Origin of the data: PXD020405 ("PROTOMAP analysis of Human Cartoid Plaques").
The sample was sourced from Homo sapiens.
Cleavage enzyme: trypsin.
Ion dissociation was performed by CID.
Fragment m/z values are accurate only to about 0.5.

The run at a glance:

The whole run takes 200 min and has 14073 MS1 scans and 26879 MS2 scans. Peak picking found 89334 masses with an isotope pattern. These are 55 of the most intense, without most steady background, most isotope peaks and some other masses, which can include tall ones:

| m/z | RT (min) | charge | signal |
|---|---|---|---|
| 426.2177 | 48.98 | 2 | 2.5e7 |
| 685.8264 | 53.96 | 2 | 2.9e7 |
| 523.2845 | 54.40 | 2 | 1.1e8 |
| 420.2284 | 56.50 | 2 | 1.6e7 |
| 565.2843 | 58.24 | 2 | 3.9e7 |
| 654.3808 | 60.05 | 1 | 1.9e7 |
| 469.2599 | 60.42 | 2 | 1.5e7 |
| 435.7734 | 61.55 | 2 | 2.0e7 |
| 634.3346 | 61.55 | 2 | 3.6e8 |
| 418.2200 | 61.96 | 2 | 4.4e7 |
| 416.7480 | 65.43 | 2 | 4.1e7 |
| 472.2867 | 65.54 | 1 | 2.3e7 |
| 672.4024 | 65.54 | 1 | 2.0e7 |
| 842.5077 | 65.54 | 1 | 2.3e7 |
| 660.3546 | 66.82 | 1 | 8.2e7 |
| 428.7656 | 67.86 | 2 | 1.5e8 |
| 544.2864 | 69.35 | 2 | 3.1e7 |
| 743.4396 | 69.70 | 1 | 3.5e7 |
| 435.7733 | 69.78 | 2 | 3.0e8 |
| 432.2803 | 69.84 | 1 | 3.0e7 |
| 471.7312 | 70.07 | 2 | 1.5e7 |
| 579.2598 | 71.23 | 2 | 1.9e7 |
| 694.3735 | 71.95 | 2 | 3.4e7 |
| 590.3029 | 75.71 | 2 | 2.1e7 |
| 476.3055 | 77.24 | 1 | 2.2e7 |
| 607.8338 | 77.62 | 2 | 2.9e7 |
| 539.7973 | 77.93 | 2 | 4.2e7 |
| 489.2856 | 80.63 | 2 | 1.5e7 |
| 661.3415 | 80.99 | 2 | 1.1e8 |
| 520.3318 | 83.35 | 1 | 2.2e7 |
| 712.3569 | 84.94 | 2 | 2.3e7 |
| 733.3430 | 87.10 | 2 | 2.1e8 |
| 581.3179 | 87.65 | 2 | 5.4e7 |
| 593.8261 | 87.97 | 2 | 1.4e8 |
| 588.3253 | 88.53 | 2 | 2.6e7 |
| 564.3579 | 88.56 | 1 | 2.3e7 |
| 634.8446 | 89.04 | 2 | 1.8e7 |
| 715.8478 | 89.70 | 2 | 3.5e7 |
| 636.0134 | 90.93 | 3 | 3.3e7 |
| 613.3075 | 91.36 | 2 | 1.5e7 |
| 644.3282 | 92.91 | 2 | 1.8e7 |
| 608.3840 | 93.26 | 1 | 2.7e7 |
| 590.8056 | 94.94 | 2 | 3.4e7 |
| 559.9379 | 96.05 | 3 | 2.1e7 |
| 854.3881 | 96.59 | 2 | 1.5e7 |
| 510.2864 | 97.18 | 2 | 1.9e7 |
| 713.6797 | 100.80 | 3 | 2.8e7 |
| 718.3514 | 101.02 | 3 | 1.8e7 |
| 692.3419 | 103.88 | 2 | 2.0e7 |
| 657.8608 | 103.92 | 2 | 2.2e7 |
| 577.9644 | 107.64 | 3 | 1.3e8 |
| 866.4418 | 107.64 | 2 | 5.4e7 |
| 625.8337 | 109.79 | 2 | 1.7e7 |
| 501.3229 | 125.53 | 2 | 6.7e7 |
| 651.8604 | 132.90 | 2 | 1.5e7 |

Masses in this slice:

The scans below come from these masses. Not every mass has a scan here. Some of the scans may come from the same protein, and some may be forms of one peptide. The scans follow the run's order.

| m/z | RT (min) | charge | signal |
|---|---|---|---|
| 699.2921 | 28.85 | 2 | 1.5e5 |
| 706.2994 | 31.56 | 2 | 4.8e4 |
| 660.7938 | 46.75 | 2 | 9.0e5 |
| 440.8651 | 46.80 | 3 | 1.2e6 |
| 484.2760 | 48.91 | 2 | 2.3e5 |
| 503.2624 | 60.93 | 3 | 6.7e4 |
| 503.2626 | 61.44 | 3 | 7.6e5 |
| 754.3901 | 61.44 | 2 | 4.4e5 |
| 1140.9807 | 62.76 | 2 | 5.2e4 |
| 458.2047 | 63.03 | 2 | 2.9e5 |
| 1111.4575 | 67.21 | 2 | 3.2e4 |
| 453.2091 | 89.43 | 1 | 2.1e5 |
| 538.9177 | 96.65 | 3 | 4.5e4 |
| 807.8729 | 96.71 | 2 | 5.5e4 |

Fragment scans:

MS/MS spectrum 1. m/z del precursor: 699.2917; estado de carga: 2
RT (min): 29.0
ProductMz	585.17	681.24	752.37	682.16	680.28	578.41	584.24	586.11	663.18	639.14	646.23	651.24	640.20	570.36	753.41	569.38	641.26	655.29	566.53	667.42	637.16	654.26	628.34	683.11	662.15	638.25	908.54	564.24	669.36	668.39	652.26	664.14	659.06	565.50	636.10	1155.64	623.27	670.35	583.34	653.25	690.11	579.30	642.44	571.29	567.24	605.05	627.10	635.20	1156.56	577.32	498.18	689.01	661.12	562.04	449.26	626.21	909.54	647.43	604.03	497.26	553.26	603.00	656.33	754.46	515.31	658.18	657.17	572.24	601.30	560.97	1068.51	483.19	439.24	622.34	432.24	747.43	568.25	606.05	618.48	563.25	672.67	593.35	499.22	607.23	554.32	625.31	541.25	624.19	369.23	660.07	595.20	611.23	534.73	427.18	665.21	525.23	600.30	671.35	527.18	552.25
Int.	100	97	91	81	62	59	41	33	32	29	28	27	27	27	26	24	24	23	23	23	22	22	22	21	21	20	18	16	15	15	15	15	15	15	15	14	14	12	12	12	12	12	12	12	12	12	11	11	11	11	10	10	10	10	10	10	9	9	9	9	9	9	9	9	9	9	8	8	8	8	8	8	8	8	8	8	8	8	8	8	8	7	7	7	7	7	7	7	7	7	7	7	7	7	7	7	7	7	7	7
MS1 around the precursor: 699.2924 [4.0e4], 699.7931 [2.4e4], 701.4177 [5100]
Peptide call: LESC[+57.0215]GVTSDNC[+57.0215]R (confidence 99%)
Source protein: Ribonuclease inhibitor (RNH1, P13489)
Fragment annotation:
m/z 449.26: y(3)
m/z 564.24: y(4)
m/z 651.24: y(5)
m/z 752.37: y(6)
m/z 908.54: y(8)
m/z 1068.51: y(9)
m/z 534.73: y(9)++
m/z 1155.64: y(10)
m/z 578.41: y(10)++
m/z 646.23: b(6)
m/z 747.43: b(7)
m/z 432.24: y(3)-NH3
m/z 628.34: b(6)-H2O
m/z 652.26: y(5) isotope
m/z 753.41: y(6) isotope
m/z 909.54: y(8) isotope
m/z 1156.56: y(10) isotope

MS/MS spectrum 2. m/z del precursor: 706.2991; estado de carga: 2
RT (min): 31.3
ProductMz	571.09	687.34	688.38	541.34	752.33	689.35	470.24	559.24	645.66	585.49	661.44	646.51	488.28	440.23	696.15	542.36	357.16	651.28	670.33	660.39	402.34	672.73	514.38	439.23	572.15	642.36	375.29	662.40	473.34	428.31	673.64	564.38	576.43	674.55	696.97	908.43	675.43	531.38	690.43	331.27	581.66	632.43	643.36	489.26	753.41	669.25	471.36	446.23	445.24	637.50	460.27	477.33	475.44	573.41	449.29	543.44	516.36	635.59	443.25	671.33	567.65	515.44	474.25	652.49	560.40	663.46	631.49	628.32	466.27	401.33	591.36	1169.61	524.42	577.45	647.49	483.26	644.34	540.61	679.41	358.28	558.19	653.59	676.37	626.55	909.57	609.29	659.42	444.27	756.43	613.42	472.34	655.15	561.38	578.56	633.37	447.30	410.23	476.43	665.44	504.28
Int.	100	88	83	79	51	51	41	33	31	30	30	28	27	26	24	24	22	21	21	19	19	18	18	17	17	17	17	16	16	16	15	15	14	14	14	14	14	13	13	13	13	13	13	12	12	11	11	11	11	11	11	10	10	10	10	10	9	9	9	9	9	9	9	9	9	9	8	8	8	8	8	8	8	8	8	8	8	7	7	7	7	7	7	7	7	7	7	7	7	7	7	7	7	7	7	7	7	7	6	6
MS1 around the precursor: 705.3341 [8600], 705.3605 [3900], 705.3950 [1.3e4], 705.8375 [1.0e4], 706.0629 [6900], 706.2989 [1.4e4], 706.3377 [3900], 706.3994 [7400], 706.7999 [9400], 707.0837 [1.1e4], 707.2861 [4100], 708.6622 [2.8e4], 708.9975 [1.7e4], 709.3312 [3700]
Compared with scan 1, this peptide measures about 14.01 Da heavier. The peaks in common include scan 1's y(3), y(4), y(5), y(6) and y(8). Shifted by that mass, divided by the ion's charge: that scan's b(6) to 660.39, y(10) to 1169.61, y(10)++ to 585.49.
Peptide call: LESC[+71.0371]GVTSDNC[+57.0215]R (confidence 75%)
Source protein: Ribonuclease inhibitor (RNH1, P13489), if the peptide is right
Fragment annotation:
m/z 449.29: y(3)
m/z 564.38: y(4)
m/z 651.28: y(5)
m/z 752.33: y(6)
m/z 908.43: y(8)
m/z 1169.61: y(10)
m/z 585.49: y(10)++
m/z 504.28: b(4)
m/z 660.39: b(6)
m/z 642.36: b(6)-H2O
m/z 753.41: y(6) isotope
m/z 909.57: y(8) isotope

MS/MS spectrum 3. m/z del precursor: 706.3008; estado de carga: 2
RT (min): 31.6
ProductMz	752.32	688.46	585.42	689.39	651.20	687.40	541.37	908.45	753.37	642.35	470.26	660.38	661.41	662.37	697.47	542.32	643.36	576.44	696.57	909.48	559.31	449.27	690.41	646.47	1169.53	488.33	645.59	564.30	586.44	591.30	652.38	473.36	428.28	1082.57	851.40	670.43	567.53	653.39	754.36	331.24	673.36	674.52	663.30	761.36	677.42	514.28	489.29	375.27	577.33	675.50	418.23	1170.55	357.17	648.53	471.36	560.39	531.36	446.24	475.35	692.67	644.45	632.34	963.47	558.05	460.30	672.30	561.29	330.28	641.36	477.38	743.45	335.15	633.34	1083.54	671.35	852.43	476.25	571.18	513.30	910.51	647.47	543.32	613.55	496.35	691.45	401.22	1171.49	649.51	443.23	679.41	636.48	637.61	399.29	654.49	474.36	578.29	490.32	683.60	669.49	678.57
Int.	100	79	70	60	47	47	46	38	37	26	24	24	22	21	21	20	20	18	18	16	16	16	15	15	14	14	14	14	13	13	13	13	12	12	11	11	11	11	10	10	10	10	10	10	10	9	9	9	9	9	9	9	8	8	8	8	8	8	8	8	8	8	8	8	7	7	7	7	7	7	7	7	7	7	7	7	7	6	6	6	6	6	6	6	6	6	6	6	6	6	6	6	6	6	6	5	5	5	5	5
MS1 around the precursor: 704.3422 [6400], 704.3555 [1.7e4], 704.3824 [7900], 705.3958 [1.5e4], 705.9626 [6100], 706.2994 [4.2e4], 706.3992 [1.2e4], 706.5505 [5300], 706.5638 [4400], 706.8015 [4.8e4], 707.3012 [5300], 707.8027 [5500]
Relative to scan 1, this peptide measures about 14.02 Da heavier. Recurring here: scan 1's y(3), y(4), y(5), y(6) and y(8). Moved by the same mass, divided by the ion's charge: scan 1's b(6) to 660.38, b(7) to 761.36, y(9) to 1082.57, y(10) to 1169.53, y(10)++ to 585.42.
Peptide call: LESC[+71.0371]GVTSDNC[+57.0215]R (confidence 75%)
Source protein: Ribonuclease inhibitor (RNH1, P13489), if the peptide is right
Fragment annotation:
m/z 335.15: y(2)
m/z 449.27: y(3)
m/z 564.30: y(4)
m/z 651.20: y(5)
m/z 752.32: y(6)
m/z 851.40: y(7)
m/z 908.45: y(8)
m/z 1082.57: y(9)
m/z 1169.53: y(10)
m/z 585.42: y(10)++
m/z 330.28: b(3)
m/z 561.29: b(5)
m/z 660.38: b(6)
m/z 761.36: b(7)
m/z 963.47: b(9)
m/z 642.35: b(6)-H2O
m/z 743.45: b(7)-H2O
m/z 632.34: a(6)
m/z 697.47: p-H2O++
m/z 652.38: y(5) isotope
m/z 753.37: y(6) isotope
m/z 852.43: y(7) isotope
m/z 909.48: y(8) isotope
m/z 1083.54: y(9) isotope
m/z 1170.55: y(10) isotope

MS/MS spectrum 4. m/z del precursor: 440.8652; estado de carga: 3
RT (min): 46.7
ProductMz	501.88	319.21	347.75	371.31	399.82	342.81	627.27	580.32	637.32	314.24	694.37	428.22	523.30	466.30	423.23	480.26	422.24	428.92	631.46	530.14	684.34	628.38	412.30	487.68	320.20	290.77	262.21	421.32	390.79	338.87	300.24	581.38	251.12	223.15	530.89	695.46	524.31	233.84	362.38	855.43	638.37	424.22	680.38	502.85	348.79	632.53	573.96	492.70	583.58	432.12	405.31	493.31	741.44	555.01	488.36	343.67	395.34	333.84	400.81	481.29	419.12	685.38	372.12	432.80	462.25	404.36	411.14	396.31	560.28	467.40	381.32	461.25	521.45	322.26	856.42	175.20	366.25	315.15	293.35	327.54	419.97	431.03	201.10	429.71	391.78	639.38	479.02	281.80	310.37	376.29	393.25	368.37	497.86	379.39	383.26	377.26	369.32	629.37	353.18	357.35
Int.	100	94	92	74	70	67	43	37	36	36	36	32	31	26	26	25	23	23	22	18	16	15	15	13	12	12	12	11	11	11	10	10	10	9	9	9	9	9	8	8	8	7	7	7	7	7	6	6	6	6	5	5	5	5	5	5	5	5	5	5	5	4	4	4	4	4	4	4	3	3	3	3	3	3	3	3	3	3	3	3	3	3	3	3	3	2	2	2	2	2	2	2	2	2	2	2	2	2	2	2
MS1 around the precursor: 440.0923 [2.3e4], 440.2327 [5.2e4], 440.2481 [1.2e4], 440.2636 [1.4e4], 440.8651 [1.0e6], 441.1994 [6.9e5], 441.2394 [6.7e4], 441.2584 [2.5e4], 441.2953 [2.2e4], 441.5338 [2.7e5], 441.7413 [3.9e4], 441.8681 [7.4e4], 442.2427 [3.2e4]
Peptide call: HGGGGGGFGGGGFGSR (confidence 99%)
Source protein: Keratin, type II cytoskeletal 2 epidermal (KRT2, P35908) (or a close relative), a common contaminant
Fragment annotation:
m/z 175.20: y(1)
m/z 262.21: y(2)
m/z 319.21: y(3)
m/z 466.30: y(4)
m/z 233.84: y(4)++
m/z 523.30: y(5)
m/z 580.32: y(6)
m/z 290.77: y(6)++
m/z 637.32: y(7)
m/z 694.37: y(8)
m/z 347.75: y(8)++
m/z 421.32: y(9)++
m/z 366.25: b(5)
m/z 423.23: b(6)
m/z 480.26: b(7)
m/z 627.27: b(8)
m/z 314.24: b(8)++
m/z 684.34: b(9)
m/z 342.81: b(9)++
m/z 741.44: b(10)
m/z 371.31: b(10)++
m/z 399.82: b(11)++
m/z 855.43: b(12)
m/z 428.22: b(12)++
m/z 501.88: b(13)++
m/z 530.14: b(14)++
m/z 338.87: y(8)-H2O++
m/z 412.30: y(9)-H2O++
m/z 462.25: b(7)-H2O
m/z 362.38: b(10)-H2O++
m/z 390.79: b(11)-H2O++
m/z 424.22: b(6) isotope
m/z 467.40: y(4) isotope
m/z 481.29: b(7) isotope
m/z 524.31: y(5) isotope
m/z 581.38: y(6) isotope
m/z 628.38: b(8) isotope
m/z 638.37: y(7) isotope
m/z 685.38: b(9) isotope
m/z 695.46: y(8) isotope
m/z 856.42: b(12) isotope

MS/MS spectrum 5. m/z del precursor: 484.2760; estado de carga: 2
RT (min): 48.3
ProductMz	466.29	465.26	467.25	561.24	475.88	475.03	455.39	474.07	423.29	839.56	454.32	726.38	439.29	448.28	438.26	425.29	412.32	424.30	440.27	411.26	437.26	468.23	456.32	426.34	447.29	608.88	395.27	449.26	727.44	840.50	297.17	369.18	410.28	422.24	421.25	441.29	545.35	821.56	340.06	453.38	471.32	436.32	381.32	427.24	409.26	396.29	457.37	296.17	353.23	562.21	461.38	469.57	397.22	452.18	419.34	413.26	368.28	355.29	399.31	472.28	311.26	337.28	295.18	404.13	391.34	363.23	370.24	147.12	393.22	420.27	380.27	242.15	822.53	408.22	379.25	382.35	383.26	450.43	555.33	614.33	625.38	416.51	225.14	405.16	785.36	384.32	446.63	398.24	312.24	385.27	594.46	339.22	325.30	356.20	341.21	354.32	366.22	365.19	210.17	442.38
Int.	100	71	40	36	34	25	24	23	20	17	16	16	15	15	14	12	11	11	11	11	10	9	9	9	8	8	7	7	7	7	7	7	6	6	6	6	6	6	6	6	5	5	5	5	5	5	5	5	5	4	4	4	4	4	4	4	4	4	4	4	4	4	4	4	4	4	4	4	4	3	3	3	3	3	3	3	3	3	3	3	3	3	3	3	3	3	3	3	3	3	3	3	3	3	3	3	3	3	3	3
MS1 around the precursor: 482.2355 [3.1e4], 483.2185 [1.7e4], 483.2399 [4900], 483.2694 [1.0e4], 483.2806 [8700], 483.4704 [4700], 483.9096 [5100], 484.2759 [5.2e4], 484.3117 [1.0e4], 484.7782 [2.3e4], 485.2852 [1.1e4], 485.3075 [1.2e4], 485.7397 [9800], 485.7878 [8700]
Peptide call: KLTSDYLK (confidence 95%)
Source protein: Hyaluronan and proteoglycan link protein 1 (HAPLN1, P10915)
Fragment annotation:
m/z 147.12: y(1)
m/z 423.29: y(3)
m/z 625.38: y(5)
m/z 726.38: y(6)
m/z 839.56: y(7)
m/z 545.35: b(5)
m/z 225.14: b(2)-NH3
m/z 325.30: b(3)-H2O
m/z 412.32: b(4)-H2O
m/z 411.26: b(7)++ or y(7)-H2O++
m/z 727.44: y(6) isotope
m/z 840.50: y(7) isotope

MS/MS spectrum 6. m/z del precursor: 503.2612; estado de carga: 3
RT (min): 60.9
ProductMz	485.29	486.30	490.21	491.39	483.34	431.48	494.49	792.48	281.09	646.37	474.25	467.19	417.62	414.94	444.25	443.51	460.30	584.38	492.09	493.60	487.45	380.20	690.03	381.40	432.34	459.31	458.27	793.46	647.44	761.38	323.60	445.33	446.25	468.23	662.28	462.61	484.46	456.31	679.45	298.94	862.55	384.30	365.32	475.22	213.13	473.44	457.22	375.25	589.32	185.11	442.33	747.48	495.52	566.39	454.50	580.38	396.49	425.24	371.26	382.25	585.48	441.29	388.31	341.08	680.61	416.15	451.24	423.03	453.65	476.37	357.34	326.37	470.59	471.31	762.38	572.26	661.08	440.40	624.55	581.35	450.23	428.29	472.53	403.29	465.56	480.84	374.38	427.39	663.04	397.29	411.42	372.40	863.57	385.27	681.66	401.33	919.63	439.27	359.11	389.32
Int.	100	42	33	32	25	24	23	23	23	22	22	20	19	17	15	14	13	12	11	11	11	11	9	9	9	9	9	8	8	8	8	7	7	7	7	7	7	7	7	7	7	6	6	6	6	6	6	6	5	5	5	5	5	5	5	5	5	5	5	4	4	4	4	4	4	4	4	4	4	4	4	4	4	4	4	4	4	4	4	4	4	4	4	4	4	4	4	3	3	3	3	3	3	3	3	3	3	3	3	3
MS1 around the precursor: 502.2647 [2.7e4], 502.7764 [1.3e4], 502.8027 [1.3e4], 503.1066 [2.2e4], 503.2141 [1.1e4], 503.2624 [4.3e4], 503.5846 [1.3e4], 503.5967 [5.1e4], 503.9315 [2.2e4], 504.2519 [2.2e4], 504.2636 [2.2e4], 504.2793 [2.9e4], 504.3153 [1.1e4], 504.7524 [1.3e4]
Peptide call: KPPWHLC[+57.0215]VDVEK (confidence 95%)
Source protein: DNA helicase B (HELB, Q8NG08)
Fragment annotation:
m/z 490.21: y(4)
m/z 589.32: y(5)
m/z 862.55: y(7)
m/z 646.37: b(5)
m/z 380.20: b(6)++
m/z 460.30: b(7)++
m/z 584.38: y(9)-H2O++
m/z 647.44: b(5) isotope
m/z 863.57: y(7) isotope

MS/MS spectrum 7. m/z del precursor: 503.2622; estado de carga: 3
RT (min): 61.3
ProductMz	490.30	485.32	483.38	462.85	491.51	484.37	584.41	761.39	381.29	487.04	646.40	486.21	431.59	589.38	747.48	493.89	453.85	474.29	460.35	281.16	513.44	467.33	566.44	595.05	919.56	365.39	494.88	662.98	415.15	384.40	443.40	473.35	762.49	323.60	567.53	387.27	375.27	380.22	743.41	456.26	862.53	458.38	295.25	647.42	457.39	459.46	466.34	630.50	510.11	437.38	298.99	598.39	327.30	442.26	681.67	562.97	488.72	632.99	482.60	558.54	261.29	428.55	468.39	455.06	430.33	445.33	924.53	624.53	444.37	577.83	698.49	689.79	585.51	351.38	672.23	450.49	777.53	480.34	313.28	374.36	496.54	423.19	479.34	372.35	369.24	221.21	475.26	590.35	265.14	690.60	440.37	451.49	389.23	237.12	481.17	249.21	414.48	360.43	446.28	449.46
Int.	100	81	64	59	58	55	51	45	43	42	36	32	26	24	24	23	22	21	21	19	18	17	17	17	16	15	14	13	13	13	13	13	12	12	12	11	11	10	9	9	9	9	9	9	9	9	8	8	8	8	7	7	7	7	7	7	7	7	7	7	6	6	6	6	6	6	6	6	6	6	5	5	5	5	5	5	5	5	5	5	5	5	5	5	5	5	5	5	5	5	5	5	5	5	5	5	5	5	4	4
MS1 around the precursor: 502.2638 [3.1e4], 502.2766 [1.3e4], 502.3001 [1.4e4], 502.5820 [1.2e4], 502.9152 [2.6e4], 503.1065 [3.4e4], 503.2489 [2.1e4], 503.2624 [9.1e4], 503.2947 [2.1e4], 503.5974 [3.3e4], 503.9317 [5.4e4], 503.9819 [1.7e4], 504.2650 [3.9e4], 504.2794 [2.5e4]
Same precursor as scan 6 and at about the same time. Recurring here: scan 6's b(5), b(6)++, b(7)++, y(4), y(5) and y(7).
Peptide call: KPPWHLC[+57.0215]VDVEK (confidence 90%)
Source protein: DNA helicase B (HELB, Q8NG08)
Fragment annotation:
m/z 490.30: y(4)
m/z 589.38: y(5)
m/z 862.53: y(7)
m/z 646.40: b(5)
m/z 380.22: b(6)++
m/z 919.56: b(7)
m/z 460.35: b(7)++
m/z 473.35: y(4)-NH3
m/z 295.25: a(3) or y(5)++
m/z 375.27: y(3) or y(6)++
m/z 590.35: y(5) isotope
m/z 647.42: b(5) isotope

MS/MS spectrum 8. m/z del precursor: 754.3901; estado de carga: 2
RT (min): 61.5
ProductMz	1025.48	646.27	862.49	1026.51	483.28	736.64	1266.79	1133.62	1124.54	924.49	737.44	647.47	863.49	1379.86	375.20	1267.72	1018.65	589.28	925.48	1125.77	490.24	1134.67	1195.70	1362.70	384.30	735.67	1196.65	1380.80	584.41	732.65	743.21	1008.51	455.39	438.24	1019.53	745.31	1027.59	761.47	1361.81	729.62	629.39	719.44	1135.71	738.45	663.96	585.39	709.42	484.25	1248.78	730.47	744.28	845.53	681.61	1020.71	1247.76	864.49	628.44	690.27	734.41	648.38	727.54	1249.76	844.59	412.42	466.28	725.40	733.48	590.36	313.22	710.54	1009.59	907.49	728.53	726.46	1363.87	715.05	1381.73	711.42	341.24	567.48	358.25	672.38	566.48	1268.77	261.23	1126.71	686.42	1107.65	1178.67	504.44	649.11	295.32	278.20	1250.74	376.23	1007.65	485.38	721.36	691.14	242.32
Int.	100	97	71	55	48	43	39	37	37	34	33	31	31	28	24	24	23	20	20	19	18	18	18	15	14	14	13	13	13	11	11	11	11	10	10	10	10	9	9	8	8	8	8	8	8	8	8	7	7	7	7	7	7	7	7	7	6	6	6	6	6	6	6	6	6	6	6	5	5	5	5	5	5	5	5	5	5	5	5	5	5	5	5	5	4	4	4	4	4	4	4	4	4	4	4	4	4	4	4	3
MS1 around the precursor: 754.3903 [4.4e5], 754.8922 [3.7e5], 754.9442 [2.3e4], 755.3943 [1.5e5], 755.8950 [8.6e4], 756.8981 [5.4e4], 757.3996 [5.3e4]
Same neutral mass as scan 7, in a different charge state and at about the same time. Recurring here: that scan's b(5), y(4), y(5) and y(7).
Peptide call: KPPWHLC[+57.0215]VDVEK (confidence 98%)
Source protein: DNA helicase B (HELB, Q8NG08)
Fragment annotation:
m/z 375.20: y(3)
m/z 490.24: y(4)
m/z 589.28: y(5)
m/z 862.49: y(7)
m/z 1379.86: y(11)
m/z 646.27: b(5)
m/z 1018.65: b(8)
m/z 1133.62: b(9)
m/z 1361.81: b(11)
m/z 358.25: y(3)-NH3
m/z 844.59: y(7)-H2O
m/z 584.41: y(9)-H2O++
m/z 1362.70: y(11)-NH3
m/z 628.44: b(5)-H2O
m/z 629.39: b(5)-NH3
m/z 295.32: a(3)
m/z 745.31: p-H2O++
m/z 376.23: y(3) isotope
m/z 590.36: y(5) isotope
m/z 647.47: b(5) isotope
m/z 863.49: y(7) isotope
m/z 1019.53: b(8) isotope
m/z 1134.67: b(9) isotope
m/z 1363.87: y(11)-NH3 isotope
m/z 1380.80: y(11) isotope

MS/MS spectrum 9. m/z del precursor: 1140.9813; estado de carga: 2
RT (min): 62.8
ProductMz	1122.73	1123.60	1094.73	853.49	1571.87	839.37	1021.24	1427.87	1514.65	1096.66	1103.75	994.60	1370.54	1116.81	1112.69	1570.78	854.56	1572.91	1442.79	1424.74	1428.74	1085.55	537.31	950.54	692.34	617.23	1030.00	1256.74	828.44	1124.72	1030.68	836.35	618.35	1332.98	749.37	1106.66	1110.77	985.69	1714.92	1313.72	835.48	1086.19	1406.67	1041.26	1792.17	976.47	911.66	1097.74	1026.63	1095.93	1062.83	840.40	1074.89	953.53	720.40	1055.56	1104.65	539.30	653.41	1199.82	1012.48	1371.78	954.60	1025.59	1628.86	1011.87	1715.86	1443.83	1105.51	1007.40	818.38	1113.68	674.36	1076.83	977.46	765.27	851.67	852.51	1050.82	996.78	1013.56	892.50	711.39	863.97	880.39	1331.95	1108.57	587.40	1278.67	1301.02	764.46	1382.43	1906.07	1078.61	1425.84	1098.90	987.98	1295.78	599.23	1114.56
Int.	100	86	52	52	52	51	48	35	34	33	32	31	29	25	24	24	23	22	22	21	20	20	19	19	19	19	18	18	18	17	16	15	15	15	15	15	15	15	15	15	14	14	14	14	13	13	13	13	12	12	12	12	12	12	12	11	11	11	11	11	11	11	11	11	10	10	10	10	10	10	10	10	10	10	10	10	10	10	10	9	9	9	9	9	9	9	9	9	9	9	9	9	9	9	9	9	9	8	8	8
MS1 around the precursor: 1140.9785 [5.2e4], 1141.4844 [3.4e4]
Peptide call: GGSSSGGGYGSGGGGSSSVKGSSGEAFG (confidence 99%)
Source protein: Keratin, type II cytoskeletal 2 epidermal (KRT2, P35908) (or a close relative), a common contaminant
Fragment annotation:
m/z 711.39: y(8)
m/z 839.37: y(9)
m/z 1112.69: y(12)
m/z 1199.82: y(13)
m/z 1313.72: y(15)
m/z 1427.87: y(17)
m/z 1514.65: y(18)
m/z 1571.87: y(19)
m/z 1906.07: y(23)
m/z 953.53: y(23)++
m/z 911.66: b(12)
m/z 1442.79: b(19)
m/z 1570.78: b(20)
m/z 1714.92: b(22)
m/z 994.60: b(25)++
m/z 1295.78: y(15)-H2O
m/z 692.34: b(9)-H2O
m/z 749.37: b(10)-H2O
m/z 836.35: b(11)-H2O
m/z 950.54: b(13)-H2O
m/z 1424.74: b(19)-H2O
m/z 1025.59: y(11) or b(14)
m/z 1094.73: y(12)-H2O or b(27)-H2O++
m/z 1103.75: b(27)++ or y(27)-H2O++
m/z 1256.74: y(14) or b(17)
m/z 840.40: y(9) isotope
m/z 1113.68: y(12) isotope
m/z 1425.84: b(19)-H2O isotope
m/z 1428.74: y(17) isotope
m/z 1443.83: b(19) isotope
m/z 1572.91: y(19) isotope
m/z 1715.86: b(22) isotope

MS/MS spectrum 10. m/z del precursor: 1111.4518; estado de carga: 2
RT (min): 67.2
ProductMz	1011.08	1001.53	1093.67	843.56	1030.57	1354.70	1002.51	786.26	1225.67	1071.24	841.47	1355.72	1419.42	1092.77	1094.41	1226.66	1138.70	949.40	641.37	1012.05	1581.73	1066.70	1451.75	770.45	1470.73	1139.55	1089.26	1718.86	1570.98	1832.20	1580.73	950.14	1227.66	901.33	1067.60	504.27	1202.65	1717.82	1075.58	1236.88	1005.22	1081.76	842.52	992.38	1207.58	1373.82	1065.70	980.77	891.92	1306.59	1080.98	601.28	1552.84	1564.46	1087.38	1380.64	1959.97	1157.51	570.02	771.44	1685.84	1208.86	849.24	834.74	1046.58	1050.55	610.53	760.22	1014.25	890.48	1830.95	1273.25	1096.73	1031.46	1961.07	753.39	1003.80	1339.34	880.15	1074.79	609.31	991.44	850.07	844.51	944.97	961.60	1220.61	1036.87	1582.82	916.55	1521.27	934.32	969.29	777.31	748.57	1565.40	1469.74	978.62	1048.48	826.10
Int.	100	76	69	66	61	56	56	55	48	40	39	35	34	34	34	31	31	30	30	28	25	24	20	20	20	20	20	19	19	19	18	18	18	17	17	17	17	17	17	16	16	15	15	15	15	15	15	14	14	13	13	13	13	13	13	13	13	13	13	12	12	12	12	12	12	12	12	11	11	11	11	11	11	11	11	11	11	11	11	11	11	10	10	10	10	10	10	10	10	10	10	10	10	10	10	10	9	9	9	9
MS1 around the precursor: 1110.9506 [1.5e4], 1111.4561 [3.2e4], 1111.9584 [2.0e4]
Peptide call: SIGYDDTDESHC[+57.0215]AEHIESR with an M+1 precursor (confidence 90%)
Source protein: Perilipin-2 (PLIN2, Q99541)
Fragment annotation:
m/z 504.27: y(4)
m/z 641.37: y(5)
m/z 770.45: y(6)
m/z 841.47: y(7)
m/z 1001.53: y(8)
m/z 1138.70: y(9)
m/z 570.02: y(9)++
m/z 1225.67: y(10)
m/z 1354.70: y(11)
m/z 1469.74: y(12)
m/z 786.26: y(13)++
m/z 1685.84: y(14)
m/z 843.56: y(14)++
m/z 1011.08: y(17)++
m/z 1220.61: b(11)
m/z 1380.64: b(12)
m/z 1580.73: b(14)
m/z 1717.82: b(15)
m/z 1830.95: b(16)
m/z 1959.97: b(17)
m/z 1207.58: y(10)-H2O
m/z 1202.65: b(11)-H2O
m/z 1451.75: b(13) or y(12)-H2O
m/z 771.44: y(6) isotope
m/z 842.52: y(7) isotope
m/z 1002.51: y(8) isotope
m/z 1139.55: y(9) isotope
m/z 1226.66: y(10) isotope
m/z 1355.72: y(11) isotope
m/z 1718.86: b(15) isotope
m/z 1961.07: b(17) isotope

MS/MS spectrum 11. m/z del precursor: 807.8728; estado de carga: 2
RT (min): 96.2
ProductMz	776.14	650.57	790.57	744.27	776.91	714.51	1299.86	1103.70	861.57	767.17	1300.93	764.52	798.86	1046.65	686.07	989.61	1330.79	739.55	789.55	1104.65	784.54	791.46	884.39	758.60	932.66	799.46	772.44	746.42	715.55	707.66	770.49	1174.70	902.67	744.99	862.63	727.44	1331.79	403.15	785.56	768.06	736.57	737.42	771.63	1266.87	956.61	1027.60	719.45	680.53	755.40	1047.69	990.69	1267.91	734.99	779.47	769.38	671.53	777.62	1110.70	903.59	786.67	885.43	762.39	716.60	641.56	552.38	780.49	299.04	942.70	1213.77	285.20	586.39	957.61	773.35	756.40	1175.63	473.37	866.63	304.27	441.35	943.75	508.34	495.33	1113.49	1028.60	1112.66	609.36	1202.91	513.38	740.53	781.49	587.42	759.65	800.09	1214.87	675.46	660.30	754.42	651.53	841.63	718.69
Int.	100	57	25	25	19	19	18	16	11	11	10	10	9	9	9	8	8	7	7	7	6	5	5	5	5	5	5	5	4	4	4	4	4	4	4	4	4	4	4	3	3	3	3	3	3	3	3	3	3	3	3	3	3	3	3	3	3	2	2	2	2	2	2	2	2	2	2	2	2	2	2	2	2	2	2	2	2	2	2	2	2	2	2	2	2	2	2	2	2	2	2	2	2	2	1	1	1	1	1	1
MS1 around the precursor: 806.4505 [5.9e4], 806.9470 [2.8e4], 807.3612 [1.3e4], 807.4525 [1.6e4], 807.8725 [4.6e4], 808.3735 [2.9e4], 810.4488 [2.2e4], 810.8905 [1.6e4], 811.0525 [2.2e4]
Peptide call: HM[+15.9949]GVM[+15.9949]AGDIYSVFR (confidence 90%)
Source protein: Perilipin-2 (PLIN2, Q99541)
Fragment annotation:
m/z 671.53: y(5)
m/z 784.54: y(6)
m/z 956.61: y(8)
m/z 1027.60: y(9)
m/z 1174.70: y(10)
m/z 1330.79: y(12)
m/z 403.15: y(3)-H2O
m/z 798.86: p-H2O++
m/z 785.56: y(6) isotope
m/z 957.61: y(8) isotope
m/z 1028.60: y(9) isotope
m/z 1175.63: y(10) isotope
m/z 1331.79: y(12) isotope

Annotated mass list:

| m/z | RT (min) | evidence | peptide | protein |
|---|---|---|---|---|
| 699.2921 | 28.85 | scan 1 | LESC[+57.0215]GVTSDNC[+57.0215]R | RNH1 |
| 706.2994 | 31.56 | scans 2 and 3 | LESC[+71.0371]GVTSDNC[+57.0215]R (uncertain) | RNH1, if the peptide is right |
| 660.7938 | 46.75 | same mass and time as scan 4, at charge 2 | HGGGGGGFGGGGFGSR | KRT2 (or a close relative), a contaminant |
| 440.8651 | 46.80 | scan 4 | HGGGGGGFGGGGFGSR | KRT2 (or a close relative), a contaminant |
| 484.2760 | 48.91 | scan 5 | KLTSDYLK | HAPLN1 |
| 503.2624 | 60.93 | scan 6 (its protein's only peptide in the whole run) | KPPWHLC[+57.0215]VDVEK | HELB (rests on one peptide) |
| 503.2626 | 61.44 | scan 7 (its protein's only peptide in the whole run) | KPPWHLC[+57.0215]VDVEK | HELB (rests on one peptide) |
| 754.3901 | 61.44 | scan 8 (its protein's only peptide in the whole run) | KPPWHLC[+57.0215]VDVEK | HELB (rests on one peptide) |
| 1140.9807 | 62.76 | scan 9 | GGSSSGGGYGSGGGGSSSVKGSSGEAFG | KRT2 (or a close relative), a contaminant |
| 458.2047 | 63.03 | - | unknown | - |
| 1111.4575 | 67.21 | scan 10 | SIGYDDTDESHC[+57.0215]AEHIESR with an M+1 precursor | PLIN2 |
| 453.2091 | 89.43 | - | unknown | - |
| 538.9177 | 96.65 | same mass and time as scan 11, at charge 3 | HM[+15.9949]GVM[+15.9949]AGDIYSVFR | PLIN2 |
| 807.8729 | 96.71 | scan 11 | HM[+15.9949]GVM[+15.9949]AGDIYSVFR | PLIN2 |

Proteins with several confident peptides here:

- Scans 4 and 9: 2 peptides of Keratin, type II cytoskeletal 2 epidermal (KRT2, P35908), a common contaminant. These scans cover residues 46-61 and 604-631 of its 639 residues.
- Scans 10 and 11: 2 peptides of Perilipin-2 (PLIN2, Q99541). These scans cover residues 291-309 and 345-358 of its 437 residues.